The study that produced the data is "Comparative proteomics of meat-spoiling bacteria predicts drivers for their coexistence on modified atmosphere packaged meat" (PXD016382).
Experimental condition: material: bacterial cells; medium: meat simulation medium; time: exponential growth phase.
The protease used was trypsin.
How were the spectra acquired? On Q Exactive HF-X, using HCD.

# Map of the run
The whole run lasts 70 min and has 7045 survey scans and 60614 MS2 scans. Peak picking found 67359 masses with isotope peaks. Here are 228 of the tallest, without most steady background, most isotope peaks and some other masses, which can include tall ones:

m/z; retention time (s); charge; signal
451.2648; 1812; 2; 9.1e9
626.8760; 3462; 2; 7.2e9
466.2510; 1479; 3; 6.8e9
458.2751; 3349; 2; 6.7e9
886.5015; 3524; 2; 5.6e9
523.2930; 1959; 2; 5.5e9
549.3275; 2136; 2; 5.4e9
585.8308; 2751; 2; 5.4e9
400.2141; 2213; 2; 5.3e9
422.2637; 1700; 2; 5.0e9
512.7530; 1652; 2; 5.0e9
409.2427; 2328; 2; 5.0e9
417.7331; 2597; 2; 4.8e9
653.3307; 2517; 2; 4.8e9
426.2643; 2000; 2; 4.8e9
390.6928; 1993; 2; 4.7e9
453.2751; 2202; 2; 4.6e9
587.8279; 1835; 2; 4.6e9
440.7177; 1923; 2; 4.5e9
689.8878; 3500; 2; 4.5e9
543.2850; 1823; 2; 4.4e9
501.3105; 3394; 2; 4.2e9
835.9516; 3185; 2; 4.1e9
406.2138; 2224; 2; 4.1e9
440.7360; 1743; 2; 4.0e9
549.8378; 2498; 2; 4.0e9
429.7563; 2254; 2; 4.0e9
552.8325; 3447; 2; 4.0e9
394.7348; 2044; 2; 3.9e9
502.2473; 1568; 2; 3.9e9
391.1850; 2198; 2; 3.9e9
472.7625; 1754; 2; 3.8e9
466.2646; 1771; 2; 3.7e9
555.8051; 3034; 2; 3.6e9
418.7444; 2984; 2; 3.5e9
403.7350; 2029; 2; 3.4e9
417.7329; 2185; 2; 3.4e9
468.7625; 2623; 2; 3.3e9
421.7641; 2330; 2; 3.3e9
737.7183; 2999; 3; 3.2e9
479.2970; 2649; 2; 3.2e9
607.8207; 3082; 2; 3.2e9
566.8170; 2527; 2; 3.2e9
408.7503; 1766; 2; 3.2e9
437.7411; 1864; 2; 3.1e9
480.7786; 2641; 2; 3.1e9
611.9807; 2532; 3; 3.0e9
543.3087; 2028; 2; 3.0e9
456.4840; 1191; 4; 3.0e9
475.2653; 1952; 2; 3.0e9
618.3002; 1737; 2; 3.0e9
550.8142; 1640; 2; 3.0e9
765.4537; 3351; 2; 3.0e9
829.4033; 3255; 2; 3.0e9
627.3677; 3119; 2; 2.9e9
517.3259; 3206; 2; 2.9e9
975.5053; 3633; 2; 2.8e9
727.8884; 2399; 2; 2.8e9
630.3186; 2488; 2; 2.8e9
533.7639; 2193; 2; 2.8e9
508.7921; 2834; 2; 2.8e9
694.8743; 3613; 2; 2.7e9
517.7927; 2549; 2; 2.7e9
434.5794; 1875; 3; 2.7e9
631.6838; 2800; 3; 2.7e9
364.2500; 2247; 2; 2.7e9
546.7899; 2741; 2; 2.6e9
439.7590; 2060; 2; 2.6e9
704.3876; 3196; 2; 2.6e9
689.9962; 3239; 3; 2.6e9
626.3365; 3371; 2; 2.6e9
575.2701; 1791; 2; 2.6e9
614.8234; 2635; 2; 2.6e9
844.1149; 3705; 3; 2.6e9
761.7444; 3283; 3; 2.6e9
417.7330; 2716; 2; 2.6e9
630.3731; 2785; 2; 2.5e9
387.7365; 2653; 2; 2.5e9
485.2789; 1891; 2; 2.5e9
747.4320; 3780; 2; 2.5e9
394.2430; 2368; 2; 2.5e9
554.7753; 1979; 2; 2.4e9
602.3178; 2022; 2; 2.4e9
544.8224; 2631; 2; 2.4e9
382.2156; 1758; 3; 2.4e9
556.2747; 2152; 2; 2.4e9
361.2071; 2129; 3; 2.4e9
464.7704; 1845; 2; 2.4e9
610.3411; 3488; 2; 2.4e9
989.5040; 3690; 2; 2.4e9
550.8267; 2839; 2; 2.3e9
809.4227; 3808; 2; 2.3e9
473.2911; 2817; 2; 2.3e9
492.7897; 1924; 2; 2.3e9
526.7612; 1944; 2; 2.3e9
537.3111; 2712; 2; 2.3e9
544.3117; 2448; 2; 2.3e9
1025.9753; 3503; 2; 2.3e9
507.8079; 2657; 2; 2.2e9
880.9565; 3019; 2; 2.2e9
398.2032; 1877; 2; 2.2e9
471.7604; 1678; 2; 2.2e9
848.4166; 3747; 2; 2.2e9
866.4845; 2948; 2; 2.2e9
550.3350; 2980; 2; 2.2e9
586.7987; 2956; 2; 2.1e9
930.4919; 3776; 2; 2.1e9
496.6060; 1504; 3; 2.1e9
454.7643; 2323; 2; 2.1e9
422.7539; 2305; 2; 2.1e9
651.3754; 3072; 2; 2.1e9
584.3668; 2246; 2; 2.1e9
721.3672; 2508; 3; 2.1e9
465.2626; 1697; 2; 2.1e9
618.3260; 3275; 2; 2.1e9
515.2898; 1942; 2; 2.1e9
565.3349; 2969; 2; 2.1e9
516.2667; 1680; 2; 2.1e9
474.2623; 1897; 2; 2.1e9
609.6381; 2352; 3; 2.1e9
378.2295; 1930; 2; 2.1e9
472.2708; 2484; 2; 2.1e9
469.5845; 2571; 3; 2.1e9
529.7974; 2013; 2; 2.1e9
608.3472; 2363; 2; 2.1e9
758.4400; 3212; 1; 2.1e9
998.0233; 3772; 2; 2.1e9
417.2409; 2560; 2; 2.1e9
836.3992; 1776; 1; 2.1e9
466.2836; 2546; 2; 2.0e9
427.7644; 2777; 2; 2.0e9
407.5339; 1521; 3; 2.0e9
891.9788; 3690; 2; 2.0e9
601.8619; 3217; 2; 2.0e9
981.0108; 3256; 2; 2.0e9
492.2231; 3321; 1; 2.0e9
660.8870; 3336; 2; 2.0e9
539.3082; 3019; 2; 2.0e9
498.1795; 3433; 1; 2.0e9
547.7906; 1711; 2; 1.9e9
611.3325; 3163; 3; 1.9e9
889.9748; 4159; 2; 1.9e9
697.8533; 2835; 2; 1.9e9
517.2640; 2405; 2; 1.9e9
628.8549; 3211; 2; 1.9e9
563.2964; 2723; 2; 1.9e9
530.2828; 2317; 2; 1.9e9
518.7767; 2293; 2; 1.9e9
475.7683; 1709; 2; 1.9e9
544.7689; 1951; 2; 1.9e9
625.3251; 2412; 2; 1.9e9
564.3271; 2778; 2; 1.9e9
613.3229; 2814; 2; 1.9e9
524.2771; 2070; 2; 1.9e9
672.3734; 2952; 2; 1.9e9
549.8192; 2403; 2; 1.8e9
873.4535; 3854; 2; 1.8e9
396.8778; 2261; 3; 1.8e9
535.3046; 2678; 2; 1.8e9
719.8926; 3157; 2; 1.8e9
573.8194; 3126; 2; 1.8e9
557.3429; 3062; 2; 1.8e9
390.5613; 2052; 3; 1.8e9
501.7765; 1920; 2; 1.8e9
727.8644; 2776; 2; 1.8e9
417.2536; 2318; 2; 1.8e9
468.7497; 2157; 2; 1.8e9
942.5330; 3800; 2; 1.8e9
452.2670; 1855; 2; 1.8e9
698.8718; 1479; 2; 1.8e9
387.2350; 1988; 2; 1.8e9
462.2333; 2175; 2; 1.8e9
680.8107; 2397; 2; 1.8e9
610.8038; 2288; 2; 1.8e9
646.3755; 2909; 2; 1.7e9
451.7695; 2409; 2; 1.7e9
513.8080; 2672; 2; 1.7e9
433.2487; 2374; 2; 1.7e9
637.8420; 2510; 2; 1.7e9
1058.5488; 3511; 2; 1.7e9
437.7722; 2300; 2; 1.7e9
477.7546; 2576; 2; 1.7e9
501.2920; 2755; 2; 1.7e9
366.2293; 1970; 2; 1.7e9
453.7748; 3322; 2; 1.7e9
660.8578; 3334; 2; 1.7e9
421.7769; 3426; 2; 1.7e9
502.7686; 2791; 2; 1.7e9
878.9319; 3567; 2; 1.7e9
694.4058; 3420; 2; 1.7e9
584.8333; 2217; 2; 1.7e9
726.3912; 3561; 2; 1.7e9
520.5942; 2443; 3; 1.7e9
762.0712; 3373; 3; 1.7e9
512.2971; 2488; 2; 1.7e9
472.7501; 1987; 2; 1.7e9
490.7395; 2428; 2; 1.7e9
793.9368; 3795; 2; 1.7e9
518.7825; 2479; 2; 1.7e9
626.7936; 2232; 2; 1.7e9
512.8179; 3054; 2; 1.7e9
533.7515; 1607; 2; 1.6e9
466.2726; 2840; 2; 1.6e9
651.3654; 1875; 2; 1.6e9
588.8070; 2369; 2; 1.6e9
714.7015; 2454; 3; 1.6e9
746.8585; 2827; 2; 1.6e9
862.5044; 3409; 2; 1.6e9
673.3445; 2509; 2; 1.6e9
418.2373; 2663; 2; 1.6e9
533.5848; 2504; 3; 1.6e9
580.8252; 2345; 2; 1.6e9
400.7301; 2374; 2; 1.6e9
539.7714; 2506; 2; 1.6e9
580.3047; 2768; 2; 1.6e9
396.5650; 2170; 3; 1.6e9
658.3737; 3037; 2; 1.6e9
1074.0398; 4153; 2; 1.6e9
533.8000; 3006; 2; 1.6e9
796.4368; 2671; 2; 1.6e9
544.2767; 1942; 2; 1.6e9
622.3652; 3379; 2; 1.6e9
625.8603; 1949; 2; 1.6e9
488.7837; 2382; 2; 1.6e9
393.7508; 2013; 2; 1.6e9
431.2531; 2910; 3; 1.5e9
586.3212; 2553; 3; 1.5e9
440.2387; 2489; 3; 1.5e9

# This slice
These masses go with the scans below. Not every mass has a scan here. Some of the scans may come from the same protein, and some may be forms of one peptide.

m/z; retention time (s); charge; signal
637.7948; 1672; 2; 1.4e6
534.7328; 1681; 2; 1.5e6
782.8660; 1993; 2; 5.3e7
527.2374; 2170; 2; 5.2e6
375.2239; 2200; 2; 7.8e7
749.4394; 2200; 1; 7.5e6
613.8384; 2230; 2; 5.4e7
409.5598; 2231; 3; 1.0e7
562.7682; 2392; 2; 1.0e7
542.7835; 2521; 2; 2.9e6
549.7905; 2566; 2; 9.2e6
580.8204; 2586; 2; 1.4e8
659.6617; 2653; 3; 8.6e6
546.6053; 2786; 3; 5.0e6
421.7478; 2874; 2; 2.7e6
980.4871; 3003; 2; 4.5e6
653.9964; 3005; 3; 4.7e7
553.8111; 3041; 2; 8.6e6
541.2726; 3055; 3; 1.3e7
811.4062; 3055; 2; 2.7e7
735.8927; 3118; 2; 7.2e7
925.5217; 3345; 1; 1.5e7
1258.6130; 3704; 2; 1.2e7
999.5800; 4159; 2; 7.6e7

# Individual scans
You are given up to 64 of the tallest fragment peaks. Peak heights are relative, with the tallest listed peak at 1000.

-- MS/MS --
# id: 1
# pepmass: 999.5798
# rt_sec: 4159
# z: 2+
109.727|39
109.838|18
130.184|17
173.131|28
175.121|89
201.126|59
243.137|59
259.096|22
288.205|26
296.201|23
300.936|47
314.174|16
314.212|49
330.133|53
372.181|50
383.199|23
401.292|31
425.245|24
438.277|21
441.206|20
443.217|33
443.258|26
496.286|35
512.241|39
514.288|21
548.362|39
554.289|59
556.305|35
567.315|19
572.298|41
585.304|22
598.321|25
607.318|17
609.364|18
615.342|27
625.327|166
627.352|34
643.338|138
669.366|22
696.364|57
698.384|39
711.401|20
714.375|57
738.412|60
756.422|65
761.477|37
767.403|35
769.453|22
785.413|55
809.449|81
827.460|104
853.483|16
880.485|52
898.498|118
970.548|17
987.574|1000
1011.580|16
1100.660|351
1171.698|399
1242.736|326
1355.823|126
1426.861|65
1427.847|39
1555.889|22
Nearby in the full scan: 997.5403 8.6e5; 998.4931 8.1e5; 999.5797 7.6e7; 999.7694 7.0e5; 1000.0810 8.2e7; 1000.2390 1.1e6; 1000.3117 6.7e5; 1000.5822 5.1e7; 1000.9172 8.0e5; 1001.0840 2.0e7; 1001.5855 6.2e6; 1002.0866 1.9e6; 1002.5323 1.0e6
Putative IDs:
  SLIEEALAALPENVFLIR (0.50)
  SLLEEALAALPENVFLIR (0.50)
The sequence fits with Ile and with Leu.
Peak labels, assuming the first:
ion	m/z
y8	987.574
y10	1171.698
y9	1100.660
y11	1242.736
b6-H2O	625.327
b6	643.338
y12	1355.823
b9	898.498
b8	827.460
y1	175.121
b8-H2O	809.449
y13	1426.861
b7	756.422
b7-H2O	738.412
b5-H2O	554.289
b2	201.126
int IE	243.137
int EEA	330.133
b9-H2O	880.485
int IEE	372.181
b3	314.212
b5	572.298
y4	548.362
y6	761.477
int IEEA	443.217
y3	401.292
a2	173.131
a6	615.342
y2	288.205
b4	443.258
b4-H2O	425.245
b3-H2O	296.201
int EE	259.096
y14-H2O++	769.453
y8-NH3	970.548
int EAL	314.174
b10	1011.580

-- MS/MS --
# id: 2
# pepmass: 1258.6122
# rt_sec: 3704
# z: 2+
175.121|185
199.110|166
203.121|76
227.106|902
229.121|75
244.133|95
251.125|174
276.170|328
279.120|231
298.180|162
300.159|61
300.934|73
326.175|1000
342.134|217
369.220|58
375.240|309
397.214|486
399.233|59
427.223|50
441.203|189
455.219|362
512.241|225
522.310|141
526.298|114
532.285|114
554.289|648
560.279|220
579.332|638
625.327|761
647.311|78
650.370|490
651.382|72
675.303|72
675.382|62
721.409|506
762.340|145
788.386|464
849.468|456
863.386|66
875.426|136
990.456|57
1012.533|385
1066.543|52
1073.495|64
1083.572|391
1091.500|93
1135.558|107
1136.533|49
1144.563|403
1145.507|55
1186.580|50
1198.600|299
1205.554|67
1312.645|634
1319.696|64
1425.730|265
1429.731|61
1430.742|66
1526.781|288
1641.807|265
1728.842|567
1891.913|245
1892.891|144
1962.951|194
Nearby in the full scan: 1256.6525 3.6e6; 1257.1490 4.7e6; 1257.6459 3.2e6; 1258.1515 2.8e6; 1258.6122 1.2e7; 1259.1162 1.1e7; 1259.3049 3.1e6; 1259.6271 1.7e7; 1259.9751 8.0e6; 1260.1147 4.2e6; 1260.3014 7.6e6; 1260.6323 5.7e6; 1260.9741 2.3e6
Putative IDs:
  LDPEVAYSDTLNDAYQAAGFVTR (0.99)
Peak labels:
ion	m/z
b3	326.175
int PE	227.106
b6	625.327
b5	554.289
y5	579.332
y12	1312.645
y16	1728.842
y7	721.409
y6	650.370
int PEVA	397.214
b7	788.386
y8	849.468
y21++	1144.563
y10	1083.572
y9	1012.533
b4	455.219
y2	276.170
y3	375.240
y11	1198.600
y14	1526.781
y13	1425.730
y15	1641.807
y17	1891.913
int PEVAY	560.279
int DPE	342.134
y18	1962.951
int DPEV	441.203
y1	175.121
int PE-CO	199.110
a3	298.180
y4	522.310
b8	875.426
a5	526.298
y21-H2O++	1135.558
b10	1091.500
int PEVAYS	647.311
b2	229.121
b10-H2O	1073.495
int EVA	300.159
b9	990.456
y10-NH3	1066.543
b11-H2O	1186.580
a4	427.223

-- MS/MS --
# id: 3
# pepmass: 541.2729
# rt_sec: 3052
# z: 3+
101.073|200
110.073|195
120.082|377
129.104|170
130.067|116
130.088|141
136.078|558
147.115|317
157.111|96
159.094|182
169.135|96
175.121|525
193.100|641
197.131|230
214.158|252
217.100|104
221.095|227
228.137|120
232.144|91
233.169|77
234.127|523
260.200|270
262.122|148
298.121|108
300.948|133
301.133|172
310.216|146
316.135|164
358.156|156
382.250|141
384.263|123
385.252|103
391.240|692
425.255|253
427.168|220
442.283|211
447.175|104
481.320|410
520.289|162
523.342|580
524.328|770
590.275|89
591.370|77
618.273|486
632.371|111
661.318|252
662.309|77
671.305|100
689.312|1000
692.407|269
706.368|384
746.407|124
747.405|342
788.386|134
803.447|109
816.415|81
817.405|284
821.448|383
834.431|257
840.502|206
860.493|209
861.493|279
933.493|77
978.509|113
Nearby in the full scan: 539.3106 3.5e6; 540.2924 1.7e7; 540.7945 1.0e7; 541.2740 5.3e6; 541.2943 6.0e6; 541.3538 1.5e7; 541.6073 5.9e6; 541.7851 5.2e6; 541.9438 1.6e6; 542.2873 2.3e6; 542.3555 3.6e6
Putative IDs:
  HYGPYAVQWEMLK (0.99)
Peak labels:
ion	m/z
b6	689.312
y3	391.240
immonium Y	136.078
b5	618.273
y5	706.368
y1	147.115
y6-NH3	817.405
y2	260.200
y6	834.431
a6	661.318
immonium Q	101.073
immonium H	110.073
immonium W	159.094
b2	301.133
y1-H2O	129.104
y4	520.289
b3	358.156
y1-NH3	130.088
b7	788.386
int WEM	447.175
b6-H2O	671.305
a5	590.275
y6-H2O	816.415
y7	933.493

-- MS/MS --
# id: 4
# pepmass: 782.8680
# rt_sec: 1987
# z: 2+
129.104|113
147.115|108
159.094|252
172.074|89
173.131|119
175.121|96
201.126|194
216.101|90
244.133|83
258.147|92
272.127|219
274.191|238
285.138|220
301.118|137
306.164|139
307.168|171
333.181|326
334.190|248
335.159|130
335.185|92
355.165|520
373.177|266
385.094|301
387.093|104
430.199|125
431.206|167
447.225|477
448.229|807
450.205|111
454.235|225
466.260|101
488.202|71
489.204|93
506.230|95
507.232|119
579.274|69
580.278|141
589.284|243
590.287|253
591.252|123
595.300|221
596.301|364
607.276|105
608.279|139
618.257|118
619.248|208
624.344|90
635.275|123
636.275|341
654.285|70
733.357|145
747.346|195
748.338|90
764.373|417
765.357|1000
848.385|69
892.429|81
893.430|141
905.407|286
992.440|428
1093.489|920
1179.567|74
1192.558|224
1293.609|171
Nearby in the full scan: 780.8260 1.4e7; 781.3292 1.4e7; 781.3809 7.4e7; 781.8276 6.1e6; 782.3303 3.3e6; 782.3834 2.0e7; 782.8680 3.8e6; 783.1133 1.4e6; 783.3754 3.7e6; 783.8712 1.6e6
Putative IDs:
  DGVTVTSGDTQDDVR (0.99)
Peak labels:
ion	m/z
y10	1093.489
b4-H2O	355.165
y9	992.440
y8	905.407
b4	373.177
y2	274.191
b5-H2O	454.235
y11	1192.558
b3	272.127
y12	1293.609
y6	733.357
y1	175.121
int GVT	258.147
a3	244.133
y7	848.385

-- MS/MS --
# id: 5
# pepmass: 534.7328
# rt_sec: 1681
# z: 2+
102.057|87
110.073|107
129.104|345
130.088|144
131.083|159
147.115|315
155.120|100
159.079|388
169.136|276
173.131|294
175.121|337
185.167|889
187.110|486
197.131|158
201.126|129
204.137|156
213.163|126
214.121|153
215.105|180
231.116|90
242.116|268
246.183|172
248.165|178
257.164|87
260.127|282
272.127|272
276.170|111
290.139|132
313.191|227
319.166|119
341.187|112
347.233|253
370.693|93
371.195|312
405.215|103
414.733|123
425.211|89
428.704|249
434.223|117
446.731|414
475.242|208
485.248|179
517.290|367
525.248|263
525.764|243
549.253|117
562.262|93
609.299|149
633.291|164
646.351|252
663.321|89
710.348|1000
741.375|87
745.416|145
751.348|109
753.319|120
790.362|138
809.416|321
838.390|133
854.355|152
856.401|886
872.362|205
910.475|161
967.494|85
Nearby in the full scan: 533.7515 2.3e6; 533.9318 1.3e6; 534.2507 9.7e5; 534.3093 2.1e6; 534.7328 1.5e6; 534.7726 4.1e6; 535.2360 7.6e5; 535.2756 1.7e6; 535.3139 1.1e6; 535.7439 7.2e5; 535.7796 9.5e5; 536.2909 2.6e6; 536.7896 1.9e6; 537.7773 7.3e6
Putative IDs:
  DVTGM(ox)DAGMR (0.90)
Peak labels:
ion	m/z
a2	187.110
y1	175.121
b2	215.105
y8	854.355
y8-CH4SO	790.362
y7	753.319
y4	434.223
y5	549.253
Looks chimeric with: TGTVTM(ox)DVTK (2+, m/z 534.77): y1 147.115, b2 159.079, y2 248.165, b3 260.127, y3 347.233, y5 609.299, y6 710.348, y7 809.416, y9 967.494

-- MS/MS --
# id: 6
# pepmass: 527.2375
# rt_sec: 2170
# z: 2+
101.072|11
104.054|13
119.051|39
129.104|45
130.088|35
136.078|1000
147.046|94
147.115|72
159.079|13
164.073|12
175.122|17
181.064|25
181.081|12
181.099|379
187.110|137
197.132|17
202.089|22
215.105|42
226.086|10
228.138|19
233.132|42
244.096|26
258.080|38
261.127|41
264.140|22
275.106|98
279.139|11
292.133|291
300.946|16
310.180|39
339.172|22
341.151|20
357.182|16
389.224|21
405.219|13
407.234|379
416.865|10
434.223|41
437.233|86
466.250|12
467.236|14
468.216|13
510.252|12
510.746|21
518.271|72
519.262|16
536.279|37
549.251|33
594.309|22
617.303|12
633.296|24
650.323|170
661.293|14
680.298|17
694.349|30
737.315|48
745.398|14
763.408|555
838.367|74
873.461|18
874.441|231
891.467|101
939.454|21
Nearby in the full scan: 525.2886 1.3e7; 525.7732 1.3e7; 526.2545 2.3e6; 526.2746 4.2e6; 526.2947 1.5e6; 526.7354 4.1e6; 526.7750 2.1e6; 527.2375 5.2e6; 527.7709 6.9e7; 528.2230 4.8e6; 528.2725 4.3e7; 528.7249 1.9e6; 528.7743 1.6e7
Putative IDs:
  DVTGMDAGMR at M+1 (0.85)
Peak labels:
ion	m/z
a2	187.110
y8	838.367
y7	737.315
b2	215.105
y4	434.223
y5	549.251
y6	680.298
y1	175.122
immonium M	104.054

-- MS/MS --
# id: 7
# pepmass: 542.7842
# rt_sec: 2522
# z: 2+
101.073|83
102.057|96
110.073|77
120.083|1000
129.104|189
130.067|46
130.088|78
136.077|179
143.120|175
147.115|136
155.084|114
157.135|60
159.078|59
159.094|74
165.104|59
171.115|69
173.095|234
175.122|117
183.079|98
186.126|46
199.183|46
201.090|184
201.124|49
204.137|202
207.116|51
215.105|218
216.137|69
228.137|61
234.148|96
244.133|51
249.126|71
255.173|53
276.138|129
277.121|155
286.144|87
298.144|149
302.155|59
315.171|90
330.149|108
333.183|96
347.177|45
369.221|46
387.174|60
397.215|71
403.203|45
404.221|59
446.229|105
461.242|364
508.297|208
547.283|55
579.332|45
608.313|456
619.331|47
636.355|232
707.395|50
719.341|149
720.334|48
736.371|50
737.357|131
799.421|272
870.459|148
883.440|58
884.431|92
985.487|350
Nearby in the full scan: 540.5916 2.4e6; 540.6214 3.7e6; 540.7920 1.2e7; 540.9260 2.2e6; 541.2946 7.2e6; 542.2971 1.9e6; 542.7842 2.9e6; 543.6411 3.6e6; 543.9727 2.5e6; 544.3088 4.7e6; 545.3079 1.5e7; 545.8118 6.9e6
Putative IDs:
  VN(deam)AYQSFVR (0.99)
Peak labels:
ion	m/z
immonium F	120.083
y8	985.487
y6	799.421
y5	636.355
b2	215.105
y4	508.297
immonium Y	136.077
y7	870.459
y1	175.122
b3	286.144
immonium Q	101.073
y5-NH3	619.331

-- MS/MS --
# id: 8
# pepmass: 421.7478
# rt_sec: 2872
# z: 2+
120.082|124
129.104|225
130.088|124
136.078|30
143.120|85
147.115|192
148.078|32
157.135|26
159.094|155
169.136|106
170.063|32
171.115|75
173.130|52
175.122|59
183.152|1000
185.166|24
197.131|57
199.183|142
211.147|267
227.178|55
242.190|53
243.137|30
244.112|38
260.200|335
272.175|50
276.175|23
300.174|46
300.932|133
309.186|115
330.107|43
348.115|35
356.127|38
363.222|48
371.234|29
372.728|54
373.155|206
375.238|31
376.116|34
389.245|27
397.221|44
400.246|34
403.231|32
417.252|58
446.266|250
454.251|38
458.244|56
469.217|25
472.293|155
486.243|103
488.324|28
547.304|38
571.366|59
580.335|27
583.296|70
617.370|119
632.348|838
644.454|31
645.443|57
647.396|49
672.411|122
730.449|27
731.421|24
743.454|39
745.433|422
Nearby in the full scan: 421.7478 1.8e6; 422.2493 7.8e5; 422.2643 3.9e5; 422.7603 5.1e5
Putative IDs:
  PLWGELK (0.99)
Peak labels:
ion	m/z
a2	183.152
y5	632.348
y6	745.433
y2	260.200
b2	211.147
y4	446.266
y1-H2O	129.104
int WGE	373.155
y1	147.115
immonium W	159.094
y1-NH3	130.088
int LWGE	486.243
b5	583.296
y2-H2O	242.190
int LW	300.174
int WG	244.112
b4	454.251
int EL	243.137
y3-H2O	371.234
y3	389.245

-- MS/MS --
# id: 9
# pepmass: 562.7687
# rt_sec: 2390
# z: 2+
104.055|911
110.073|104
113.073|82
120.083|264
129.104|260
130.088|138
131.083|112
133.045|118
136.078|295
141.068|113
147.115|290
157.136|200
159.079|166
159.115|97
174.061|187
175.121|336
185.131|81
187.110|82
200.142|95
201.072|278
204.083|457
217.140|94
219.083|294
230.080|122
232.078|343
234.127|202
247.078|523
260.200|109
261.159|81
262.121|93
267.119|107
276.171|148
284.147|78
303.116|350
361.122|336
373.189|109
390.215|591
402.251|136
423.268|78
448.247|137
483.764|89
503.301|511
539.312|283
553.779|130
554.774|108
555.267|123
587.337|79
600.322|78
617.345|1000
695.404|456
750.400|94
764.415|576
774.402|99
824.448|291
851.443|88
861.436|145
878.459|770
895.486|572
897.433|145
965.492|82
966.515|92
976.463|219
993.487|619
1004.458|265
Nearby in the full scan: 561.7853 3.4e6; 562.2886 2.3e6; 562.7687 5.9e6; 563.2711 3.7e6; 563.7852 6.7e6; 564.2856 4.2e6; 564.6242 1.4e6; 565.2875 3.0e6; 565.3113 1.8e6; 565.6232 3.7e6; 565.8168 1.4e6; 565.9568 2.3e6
Putative IDs:
  MDNFNINTR (0.99)
Peak labels:
ion	m/z
y5	617.345
immonium M	104.055
y7	878.459
y8	993.487
y3	390.215
y6	764.415
b2	247.078
y4	503.301
b3	361.122
y1	175.121
a2	219.083
immonium F	120.083
y8-NH3	976.463
int NF-CO	234.127
y2	276.171
y7-NH3	861.436
int DN	230.080
y3-NH3	373.189
int NF	262.121
y5-NH3	600.322

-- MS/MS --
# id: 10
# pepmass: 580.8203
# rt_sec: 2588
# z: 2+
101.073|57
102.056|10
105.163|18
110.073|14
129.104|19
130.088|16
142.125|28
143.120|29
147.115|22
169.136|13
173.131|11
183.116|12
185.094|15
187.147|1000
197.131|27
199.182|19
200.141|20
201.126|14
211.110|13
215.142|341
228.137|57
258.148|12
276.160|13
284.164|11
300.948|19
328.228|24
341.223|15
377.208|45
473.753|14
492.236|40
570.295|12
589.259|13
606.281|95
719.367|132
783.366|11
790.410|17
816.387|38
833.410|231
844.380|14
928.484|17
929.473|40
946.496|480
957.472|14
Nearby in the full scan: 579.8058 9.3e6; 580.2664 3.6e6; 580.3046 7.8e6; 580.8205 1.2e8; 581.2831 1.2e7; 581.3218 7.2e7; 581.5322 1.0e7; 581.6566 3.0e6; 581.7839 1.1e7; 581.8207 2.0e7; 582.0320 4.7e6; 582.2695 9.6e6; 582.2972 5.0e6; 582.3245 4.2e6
Putative IDs:
  TILNLNDTEK (0.99)
Peak labels:
ion	m/z
a2	187.147
y8	946.496
b2	215.142
y7	833.410
y6	719.367
y5	606.281
int LN	228.137
y3	377.208
y8-NH3	929.473
y4	492.236
y7-NH3	816.387
b2-H2O	197.131
b3	328.228
y1	147.115
int LN-CO	200.141
y1-H2O	129.104
y8-H2O	928.484
y1-NH3	130.088
int ILN	341.223
y8++	473.753
y2	276.160
y5-NH3	589.259
y2-H2O	258.148
immonium E	102.056

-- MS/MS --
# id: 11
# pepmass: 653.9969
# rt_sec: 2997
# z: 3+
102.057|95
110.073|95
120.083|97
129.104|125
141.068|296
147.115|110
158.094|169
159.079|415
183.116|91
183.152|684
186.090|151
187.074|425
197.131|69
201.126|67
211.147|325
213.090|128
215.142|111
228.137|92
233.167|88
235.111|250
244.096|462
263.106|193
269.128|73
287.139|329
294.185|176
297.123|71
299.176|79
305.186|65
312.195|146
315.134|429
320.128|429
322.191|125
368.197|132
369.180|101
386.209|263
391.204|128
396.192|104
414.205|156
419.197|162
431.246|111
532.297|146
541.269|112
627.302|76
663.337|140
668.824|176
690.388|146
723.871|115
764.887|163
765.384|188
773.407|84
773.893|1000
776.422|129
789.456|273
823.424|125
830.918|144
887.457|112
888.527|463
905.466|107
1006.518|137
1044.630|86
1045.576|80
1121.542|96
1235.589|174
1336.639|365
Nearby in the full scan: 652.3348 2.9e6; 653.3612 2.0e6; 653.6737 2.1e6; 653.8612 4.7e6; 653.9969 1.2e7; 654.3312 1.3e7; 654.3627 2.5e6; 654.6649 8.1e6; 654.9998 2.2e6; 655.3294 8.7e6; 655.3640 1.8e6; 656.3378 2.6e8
Putative IDs:
  GEGAVPITNDTELMTHFK (0.99)
Peak labels:
ion	m/z
y13++	773.893
int PI-CO	183.152
b3	244.096
b4	315.134
b2	187.074
a2	159.079
y11	1336.639
a4	287.139
int PI	211.147
a5	386.209
y13-NH3++	765.384
y2	294.185
y11++	668.824
y10	1235.589
y13-H2O++	764.887
b5	414.205
int PIT	312.195
y4	532.297
y5	663.337
y8	1006.518
y6	776.422
y14++	823.424
y1-H2O	129.104
y16++	887.457
int PITND	541.269
y3	431.246
int IT	215.142
y1	147.115
y7	905.466
b5-H2O	396.192
immonium F	120.083
y9	1121.542
immonium E	102.057
immonium H	110.073
int GAV	228.137
b4-H2O	297.123
int VP	197.131
Looks chimeric with: DFGVVVTNASGLK (2+, m/z 653.86): b2 263.106, b3 320.128, b4 419.197, y7 690.388, y8 789.456, y9 888.527

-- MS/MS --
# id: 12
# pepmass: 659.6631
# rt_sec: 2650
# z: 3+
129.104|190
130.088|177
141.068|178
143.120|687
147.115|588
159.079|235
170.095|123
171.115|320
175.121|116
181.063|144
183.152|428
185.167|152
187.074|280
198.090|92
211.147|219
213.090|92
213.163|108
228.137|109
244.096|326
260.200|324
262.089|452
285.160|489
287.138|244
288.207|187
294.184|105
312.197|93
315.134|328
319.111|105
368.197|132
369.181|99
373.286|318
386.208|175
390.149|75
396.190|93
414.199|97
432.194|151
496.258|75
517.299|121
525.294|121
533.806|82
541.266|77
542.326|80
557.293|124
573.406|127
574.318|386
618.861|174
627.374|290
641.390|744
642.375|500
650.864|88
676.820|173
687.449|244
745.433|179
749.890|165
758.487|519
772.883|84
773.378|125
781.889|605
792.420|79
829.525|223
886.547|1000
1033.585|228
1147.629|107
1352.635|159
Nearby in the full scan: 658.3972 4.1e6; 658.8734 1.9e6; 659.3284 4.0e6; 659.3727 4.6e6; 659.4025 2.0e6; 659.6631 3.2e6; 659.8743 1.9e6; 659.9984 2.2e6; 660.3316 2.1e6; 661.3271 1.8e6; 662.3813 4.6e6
Putative IDs:
  GEGAVPITNDTELM(ox)THFK at M+1 (0.90)
Peak labels:
ion	m/z
y13++	781.889
y1	147.115
b4	315.134
b3	244.096
b2	187.074
a4	287.138
a2	159.079
y1-H2O	129.104
y1-NH3	130.088
a5	386.208
y11++	676.820
y13-CH4SO++	749.890
y11	1352.635
y13-NH3++	773.378
int GAV	228.137
y2	294.184
b5	414.199
b5-H2O	396.190
int PIT	312.197
y13-H2O++	772.883
y6	792.420
int PITND	541.266

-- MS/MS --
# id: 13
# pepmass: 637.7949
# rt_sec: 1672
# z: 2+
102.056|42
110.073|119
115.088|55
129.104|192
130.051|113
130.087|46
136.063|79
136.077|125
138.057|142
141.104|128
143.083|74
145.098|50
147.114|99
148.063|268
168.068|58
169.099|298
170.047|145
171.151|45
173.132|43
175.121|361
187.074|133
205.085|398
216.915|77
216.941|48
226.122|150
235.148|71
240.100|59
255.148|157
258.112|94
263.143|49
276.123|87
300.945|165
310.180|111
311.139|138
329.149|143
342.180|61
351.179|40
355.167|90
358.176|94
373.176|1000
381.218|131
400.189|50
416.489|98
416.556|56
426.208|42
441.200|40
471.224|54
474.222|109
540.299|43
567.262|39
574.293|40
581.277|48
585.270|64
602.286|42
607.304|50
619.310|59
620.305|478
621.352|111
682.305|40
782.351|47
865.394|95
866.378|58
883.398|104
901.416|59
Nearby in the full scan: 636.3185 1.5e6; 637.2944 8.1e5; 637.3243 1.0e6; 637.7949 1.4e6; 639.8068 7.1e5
Putative IDs: no reliable match

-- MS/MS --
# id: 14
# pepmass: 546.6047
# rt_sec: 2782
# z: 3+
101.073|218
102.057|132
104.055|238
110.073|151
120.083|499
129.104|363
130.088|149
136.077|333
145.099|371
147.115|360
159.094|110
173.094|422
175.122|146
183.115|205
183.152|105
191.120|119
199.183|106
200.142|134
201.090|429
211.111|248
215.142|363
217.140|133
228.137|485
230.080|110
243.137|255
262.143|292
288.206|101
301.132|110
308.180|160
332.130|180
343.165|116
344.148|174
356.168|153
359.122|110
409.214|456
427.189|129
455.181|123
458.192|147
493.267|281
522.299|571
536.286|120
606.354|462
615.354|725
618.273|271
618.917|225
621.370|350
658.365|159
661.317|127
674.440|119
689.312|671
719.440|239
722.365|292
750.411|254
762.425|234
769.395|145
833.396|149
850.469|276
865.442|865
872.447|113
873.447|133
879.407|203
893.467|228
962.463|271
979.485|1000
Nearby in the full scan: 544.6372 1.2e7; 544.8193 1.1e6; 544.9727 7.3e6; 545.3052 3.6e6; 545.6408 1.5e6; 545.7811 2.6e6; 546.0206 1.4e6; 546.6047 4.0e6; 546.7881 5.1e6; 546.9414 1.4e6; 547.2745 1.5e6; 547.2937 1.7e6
Against scan 3, the neutral mass is about 16.00 Da heavier. The peaks in common include scan 3's b2, b5, b6 and y1. Shifted by that mass: scan 3's y4 to 536.286, y5 to 722.365.
Putative IDs:
  HYGPYAVQWEM(ox)LK (0.90)
Peak labels:
ion	m/z
b6	689.312
y1-H2O	129.104
y1	147.115
immonium Y	136.077
y5	722.365
b5	618.273
immonium M	104.055
immonium Q	101.073
y5-CH4SO	658.365
immonium H	110.073
y1-NH3	130.088
y6-NH3	833.396
immonium E	102.057
a6	661.317
y4	536.286
b2	301.132
immonium W	159.094
Looks chimeric with: INDEVLFDK (2+, m/z 546.79): b2 228.137, y2 262.143, b3 343.165, y3 409.214, y4 522.299, y5 621.370, y6 750.411, y7 865.442, y8 979.485

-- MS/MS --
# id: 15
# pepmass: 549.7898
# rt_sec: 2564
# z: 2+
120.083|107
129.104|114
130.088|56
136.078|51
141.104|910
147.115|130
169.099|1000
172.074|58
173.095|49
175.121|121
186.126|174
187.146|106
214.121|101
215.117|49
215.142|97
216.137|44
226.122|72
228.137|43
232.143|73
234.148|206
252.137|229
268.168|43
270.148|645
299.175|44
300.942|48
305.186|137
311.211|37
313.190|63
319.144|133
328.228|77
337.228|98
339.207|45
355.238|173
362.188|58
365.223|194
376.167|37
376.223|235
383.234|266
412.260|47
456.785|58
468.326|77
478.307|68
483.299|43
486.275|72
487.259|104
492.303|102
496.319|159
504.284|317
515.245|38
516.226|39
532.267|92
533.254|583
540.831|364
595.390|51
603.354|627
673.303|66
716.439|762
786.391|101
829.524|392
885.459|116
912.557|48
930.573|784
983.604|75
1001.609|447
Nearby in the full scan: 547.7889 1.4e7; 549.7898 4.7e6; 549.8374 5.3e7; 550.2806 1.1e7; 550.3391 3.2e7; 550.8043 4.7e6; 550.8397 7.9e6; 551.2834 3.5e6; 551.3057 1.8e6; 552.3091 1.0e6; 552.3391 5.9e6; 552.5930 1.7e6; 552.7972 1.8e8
Putative IDs:
  NVVLYYDGR (0.90)
Peak labels:
ion	m/z
a2	186.126
y1	175.121
y7	885.459
b2	214.121
y6	786.391
y2	232.143
y5	673.303
b3	313.190
immonium Y	136.078
y2-NH3	215.117

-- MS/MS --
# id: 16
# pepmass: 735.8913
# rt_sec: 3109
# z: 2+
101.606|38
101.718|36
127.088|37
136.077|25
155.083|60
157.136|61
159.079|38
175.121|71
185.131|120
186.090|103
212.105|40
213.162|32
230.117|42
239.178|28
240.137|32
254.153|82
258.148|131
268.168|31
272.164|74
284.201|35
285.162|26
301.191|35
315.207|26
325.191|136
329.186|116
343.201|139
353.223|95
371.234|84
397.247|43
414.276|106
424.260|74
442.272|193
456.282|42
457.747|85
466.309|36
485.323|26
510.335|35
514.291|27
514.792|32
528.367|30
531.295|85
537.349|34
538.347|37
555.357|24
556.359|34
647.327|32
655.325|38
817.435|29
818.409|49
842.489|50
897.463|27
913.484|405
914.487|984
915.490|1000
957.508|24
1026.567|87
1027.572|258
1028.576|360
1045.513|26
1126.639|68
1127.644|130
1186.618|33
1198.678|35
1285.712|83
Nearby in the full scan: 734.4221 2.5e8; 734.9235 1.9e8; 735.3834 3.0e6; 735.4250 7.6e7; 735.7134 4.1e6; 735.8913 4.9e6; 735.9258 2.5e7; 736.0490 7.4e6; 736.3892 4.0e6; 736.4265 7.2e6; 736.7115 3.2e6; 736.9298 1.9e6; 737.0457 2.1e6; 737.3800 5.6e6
Putative IDs:
  GQVTQDPLWGELK (0.90)
Peak labels:
ion	m/z
b2	186.090
y3-H2O	371.234
y7	842.489
y10	1186.618
y8	957.508

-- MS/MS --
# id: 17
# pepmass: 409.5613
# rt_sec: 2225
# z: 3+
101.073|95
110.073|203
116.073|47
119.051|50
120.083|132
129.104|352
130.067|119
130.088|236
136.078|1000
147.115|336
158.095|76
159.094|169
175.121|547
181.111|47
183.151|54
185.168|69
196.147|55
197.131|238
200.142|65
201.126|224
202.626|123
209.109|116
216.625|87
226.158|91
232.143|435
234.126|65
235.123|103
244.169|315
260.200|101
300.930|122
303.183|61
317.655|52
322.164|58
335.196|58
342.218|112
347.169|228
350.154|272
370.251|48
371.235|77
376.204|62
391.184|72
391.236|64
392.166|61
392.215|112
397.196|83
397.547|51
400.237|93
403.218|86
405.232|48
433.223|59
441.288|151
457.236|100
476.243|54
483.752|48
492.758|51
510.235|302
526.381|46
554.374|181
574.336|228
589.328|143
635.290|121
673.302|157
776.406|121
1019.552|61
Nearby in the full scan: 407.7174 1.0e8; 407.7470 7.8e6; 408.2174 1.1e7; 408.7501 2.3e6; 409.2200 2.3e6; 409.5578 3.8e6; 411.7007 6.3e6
Compared with scan 15, this peptide measures about 128.10 Da heavier. Recurring here: that scan's y1, y2 and y5. Moved by the same mass: that scan's b2 to 342.218 (b3 here), b3 to 441.288 (b4 here).
Putative IDs:
  KNVVLYYDGR (0.99)
Peak labels:
ion	m/z
immonium Y	136.078
y1	175.121
y2	232.143
y4	510.235
y3	347.169
b5	554.374
y5	673.302
b4	441.288
b3	342.218
y1-NH3	158.095
a5	526.381

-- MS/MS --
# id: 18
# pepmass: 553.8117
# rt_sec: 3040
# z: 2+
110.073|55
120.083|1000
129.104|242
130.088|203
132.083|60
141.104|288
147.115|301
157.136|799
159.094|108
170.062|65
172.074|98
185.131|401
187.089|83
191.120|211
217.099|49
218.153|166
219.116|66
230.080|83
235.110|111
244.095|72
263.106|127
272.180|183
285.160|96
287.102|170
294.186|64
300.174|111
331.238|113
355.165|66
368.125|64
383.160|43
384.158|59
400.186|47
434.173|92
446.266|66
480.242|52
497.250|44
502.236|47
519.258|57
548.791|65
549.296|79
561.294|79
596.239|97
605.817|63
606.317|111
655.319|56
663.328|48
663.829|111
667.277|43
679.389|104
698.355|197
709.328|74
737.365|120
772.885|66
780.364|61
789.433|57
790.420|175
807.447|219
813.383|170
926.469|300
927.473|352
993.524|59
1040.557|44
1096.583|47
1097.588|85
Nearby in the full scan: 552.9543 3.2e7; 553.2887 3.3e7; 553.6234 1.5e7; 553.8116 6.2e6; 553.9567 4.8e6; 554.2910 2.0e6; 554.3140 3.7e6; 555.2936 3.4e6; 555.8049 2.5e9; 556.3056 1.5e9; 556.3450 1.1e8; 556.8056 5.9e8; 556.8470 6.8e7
Putative IDs:
  LWQNTGLFK (0.99)
Peak labels:
ion	m/z
immonium F	120.083
y1	147.115
y1-H2O	129.104
y7	807.447
y1-NH3	130.088
a2	272.180
y7-NH3	790.420
b2	300.174
immonium W	159.094
y6	679.389
y2	294.186
y8	993.524
y7-H2O	789.433

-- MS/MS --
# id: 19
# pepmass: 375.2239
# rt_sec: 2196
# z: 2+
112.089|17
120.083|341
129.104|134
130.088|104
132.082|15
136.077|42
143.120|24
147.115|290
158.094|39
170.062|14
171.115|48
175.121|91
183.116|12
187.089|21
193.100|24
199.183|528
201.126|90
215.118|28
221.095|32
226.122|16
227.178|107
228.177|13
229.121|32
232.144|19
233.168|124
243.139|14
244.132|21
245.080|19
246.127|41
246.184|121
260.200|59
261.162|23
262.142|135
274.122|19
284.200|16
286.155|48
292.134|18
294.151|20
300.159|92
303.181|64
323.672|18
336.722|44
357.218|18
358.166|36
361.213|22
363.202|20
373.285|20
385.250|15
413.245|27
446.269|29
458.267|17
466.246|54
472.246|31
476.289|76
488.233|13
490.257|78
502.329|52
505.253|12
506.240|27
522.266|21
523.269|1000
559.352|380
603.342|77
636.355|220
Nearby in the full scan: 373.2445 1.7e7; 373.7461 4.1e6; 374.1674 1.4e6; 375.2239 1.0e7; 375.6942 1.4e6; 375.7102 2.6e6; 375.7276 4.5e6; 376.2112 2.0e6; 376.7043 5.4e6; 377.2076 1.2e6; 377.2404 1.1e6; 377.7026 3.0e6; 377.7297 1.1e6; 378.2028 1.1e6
Putative IDs:
  LLGYAGR (0.95)
Peak labels:
ion	m/z
y5	523.269
a2	199.183
y6	636.355
b2	227.178
y1	175.121
y3	303.181
y4	466.246
y3-NH3	286.155
int LG	171.115
immonium Y	136.077
y1-NH3	158.094
int GY	221.095
y2-NH3	215.118
y5-NH3	506.240
int GY-CO	193.100
int LG-CO	143.120
y2	232.144
int GYA	292.134
immonium R-NH3	112.089
b3	284.200

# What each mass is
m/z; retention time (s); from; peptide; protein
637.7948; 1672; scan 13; unassigned; -
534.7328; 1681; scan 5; DVTGM(ox)DAGMR; Bax inhibitor-1/YccA family protein (A0A9Q3SW34)
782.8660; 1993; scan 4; DGVTVTSGDTQDDVR; Peptidoglycan bridge formation glycyltransferase FemA/FemB family protein (A0A9Q3SU32)
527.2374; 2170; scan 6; DVTGMDAGMR at M+1; Bax inhibitor-1/YccA family protein (A0A9Q3SW34)
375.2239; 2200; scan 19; LLGYAGR; Peptidoglycan bridge formation glycyltransferase FemA/FemB family protein (A0A9Q3SU32)
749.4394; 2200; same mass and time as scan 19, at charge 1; LLGYAGR; Peptidoglycan bridge formation glycyltransferase FemA/FemB family protein (A0A9Q3SU32)
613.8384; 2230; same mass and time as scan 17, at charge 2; KNVVLYYDGR; Peptidoglycan bridge formation glycyltransferase FemA/FemB family protein (A0A9Q3SU32)
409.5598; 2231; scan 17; KNVVLYYDGR; Peptidoglycan bridge formation glycyltransferase FemA/FemB family protein (A0A9Q3SU32)
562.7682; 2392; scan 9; MDNFNINTR; Bax inhibitor-1/YccA family protein (A0A9Q3SW34)
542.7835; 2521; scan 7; VN(deam)AYQSFVR; Peptidoglycan bridge formation glycyltransferase FemA/FemB family protein (A0A9Q3SU32)
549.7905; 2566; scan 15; NVVLYYDGR; Peptidoglycan bridge formation glycyltransferase FemA/FemB family protein (A0A9Q3SU32)
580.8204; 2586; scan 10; TILNLNDTEK; Peptidoglycan bridge formation glycyltransferase FemA/FemB family protein (A0A9Q3SU32)
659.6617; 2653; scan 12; GEGAVPITNDTELM(ox)THFK at M+1; Peptidoglycan bridge formation glycyltransferase FemA/FemB family protein (A0A9Q3SU32)
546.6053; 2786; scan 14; HYGPYAVQWEM(ox)LK; Peptidoglycan bridge formation glycyltransferase FemA/FemB family protein (A0A9Q3SU32)
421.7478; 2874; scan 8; PLWGELK; Peptidoglycan bridge formation glycyltransferase FemA/FemB family protein (A0A9Q3SU32)
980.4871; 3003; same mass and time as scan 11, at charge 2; GEGAVPITNDTELMTHFK; Peptidoglycan bridge formation glycyltransferase FemA/FemB family protein (A0A9Q3SU32)
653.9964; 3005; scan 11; GEGAVPITNDTELMTHFK; Peptidoglycan bridge formation glycyltransferase FemA/FemB family protein (A0A9Q3SU32)
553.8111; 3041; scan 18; LWQNTGLFK; Peptidoglycan bridge formation glycyltransferase FemA/FemB family protein (A0A9Q3SU32)
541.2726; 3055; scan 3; HYGPYAVQWEMLK; Peptidoglycan bridge formation glycyltransferase FemA/FemB family protein (A0A9Q3SU32)
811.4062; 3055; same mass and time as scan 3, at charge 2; HYGPYAVQWEMLK; Peptidoglycan bridge formation glycyltransferase FemA/FemB family protein (A0A9Q3SU32)
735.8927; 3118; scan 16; GQVTQDPLWGELK; Peptidoglycan bridge formation glycyltransferase FemA/FemB family protein (A0A9Q3SU32)
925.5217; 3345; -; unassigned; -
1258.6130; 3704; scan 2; LDPEVAYSDTLNDAYQAAGFVTR; Peptidoglycan bridge formation glycyltransferase FemA/FemB family protein (A0A9Q3SU32)
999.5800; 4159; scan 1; SLIEEALAALPENVFLIR (I or L uncertain); Peptidoglycan bridge formation glycyltransferase FemA/FemB family protein (A0A9Q3SU32)

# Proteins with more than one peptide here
- Scans 1, 2, 3, 4, 7, 8, 10, 11, 12, 14, 15, 16, 17, 18 and 19: 13 peptides of Peptidoglycan bridge formation glycyltransferase FemA/FemB family protein (KIJ12_00790, A0A9Q3SU32). These scans cover residues 2-20, 25-37, 69-75, 89-129, 144-171, 184-198, 227-235 and 272-284 of its 345 residues.
- Scans 5, 6 and 9: 2 peptides of Bax inhibitor-1/YccA family protein (C122C_0341, A0A9Q3SW34). These scans cover residues 1-9 and 11-20 of its 239 residues.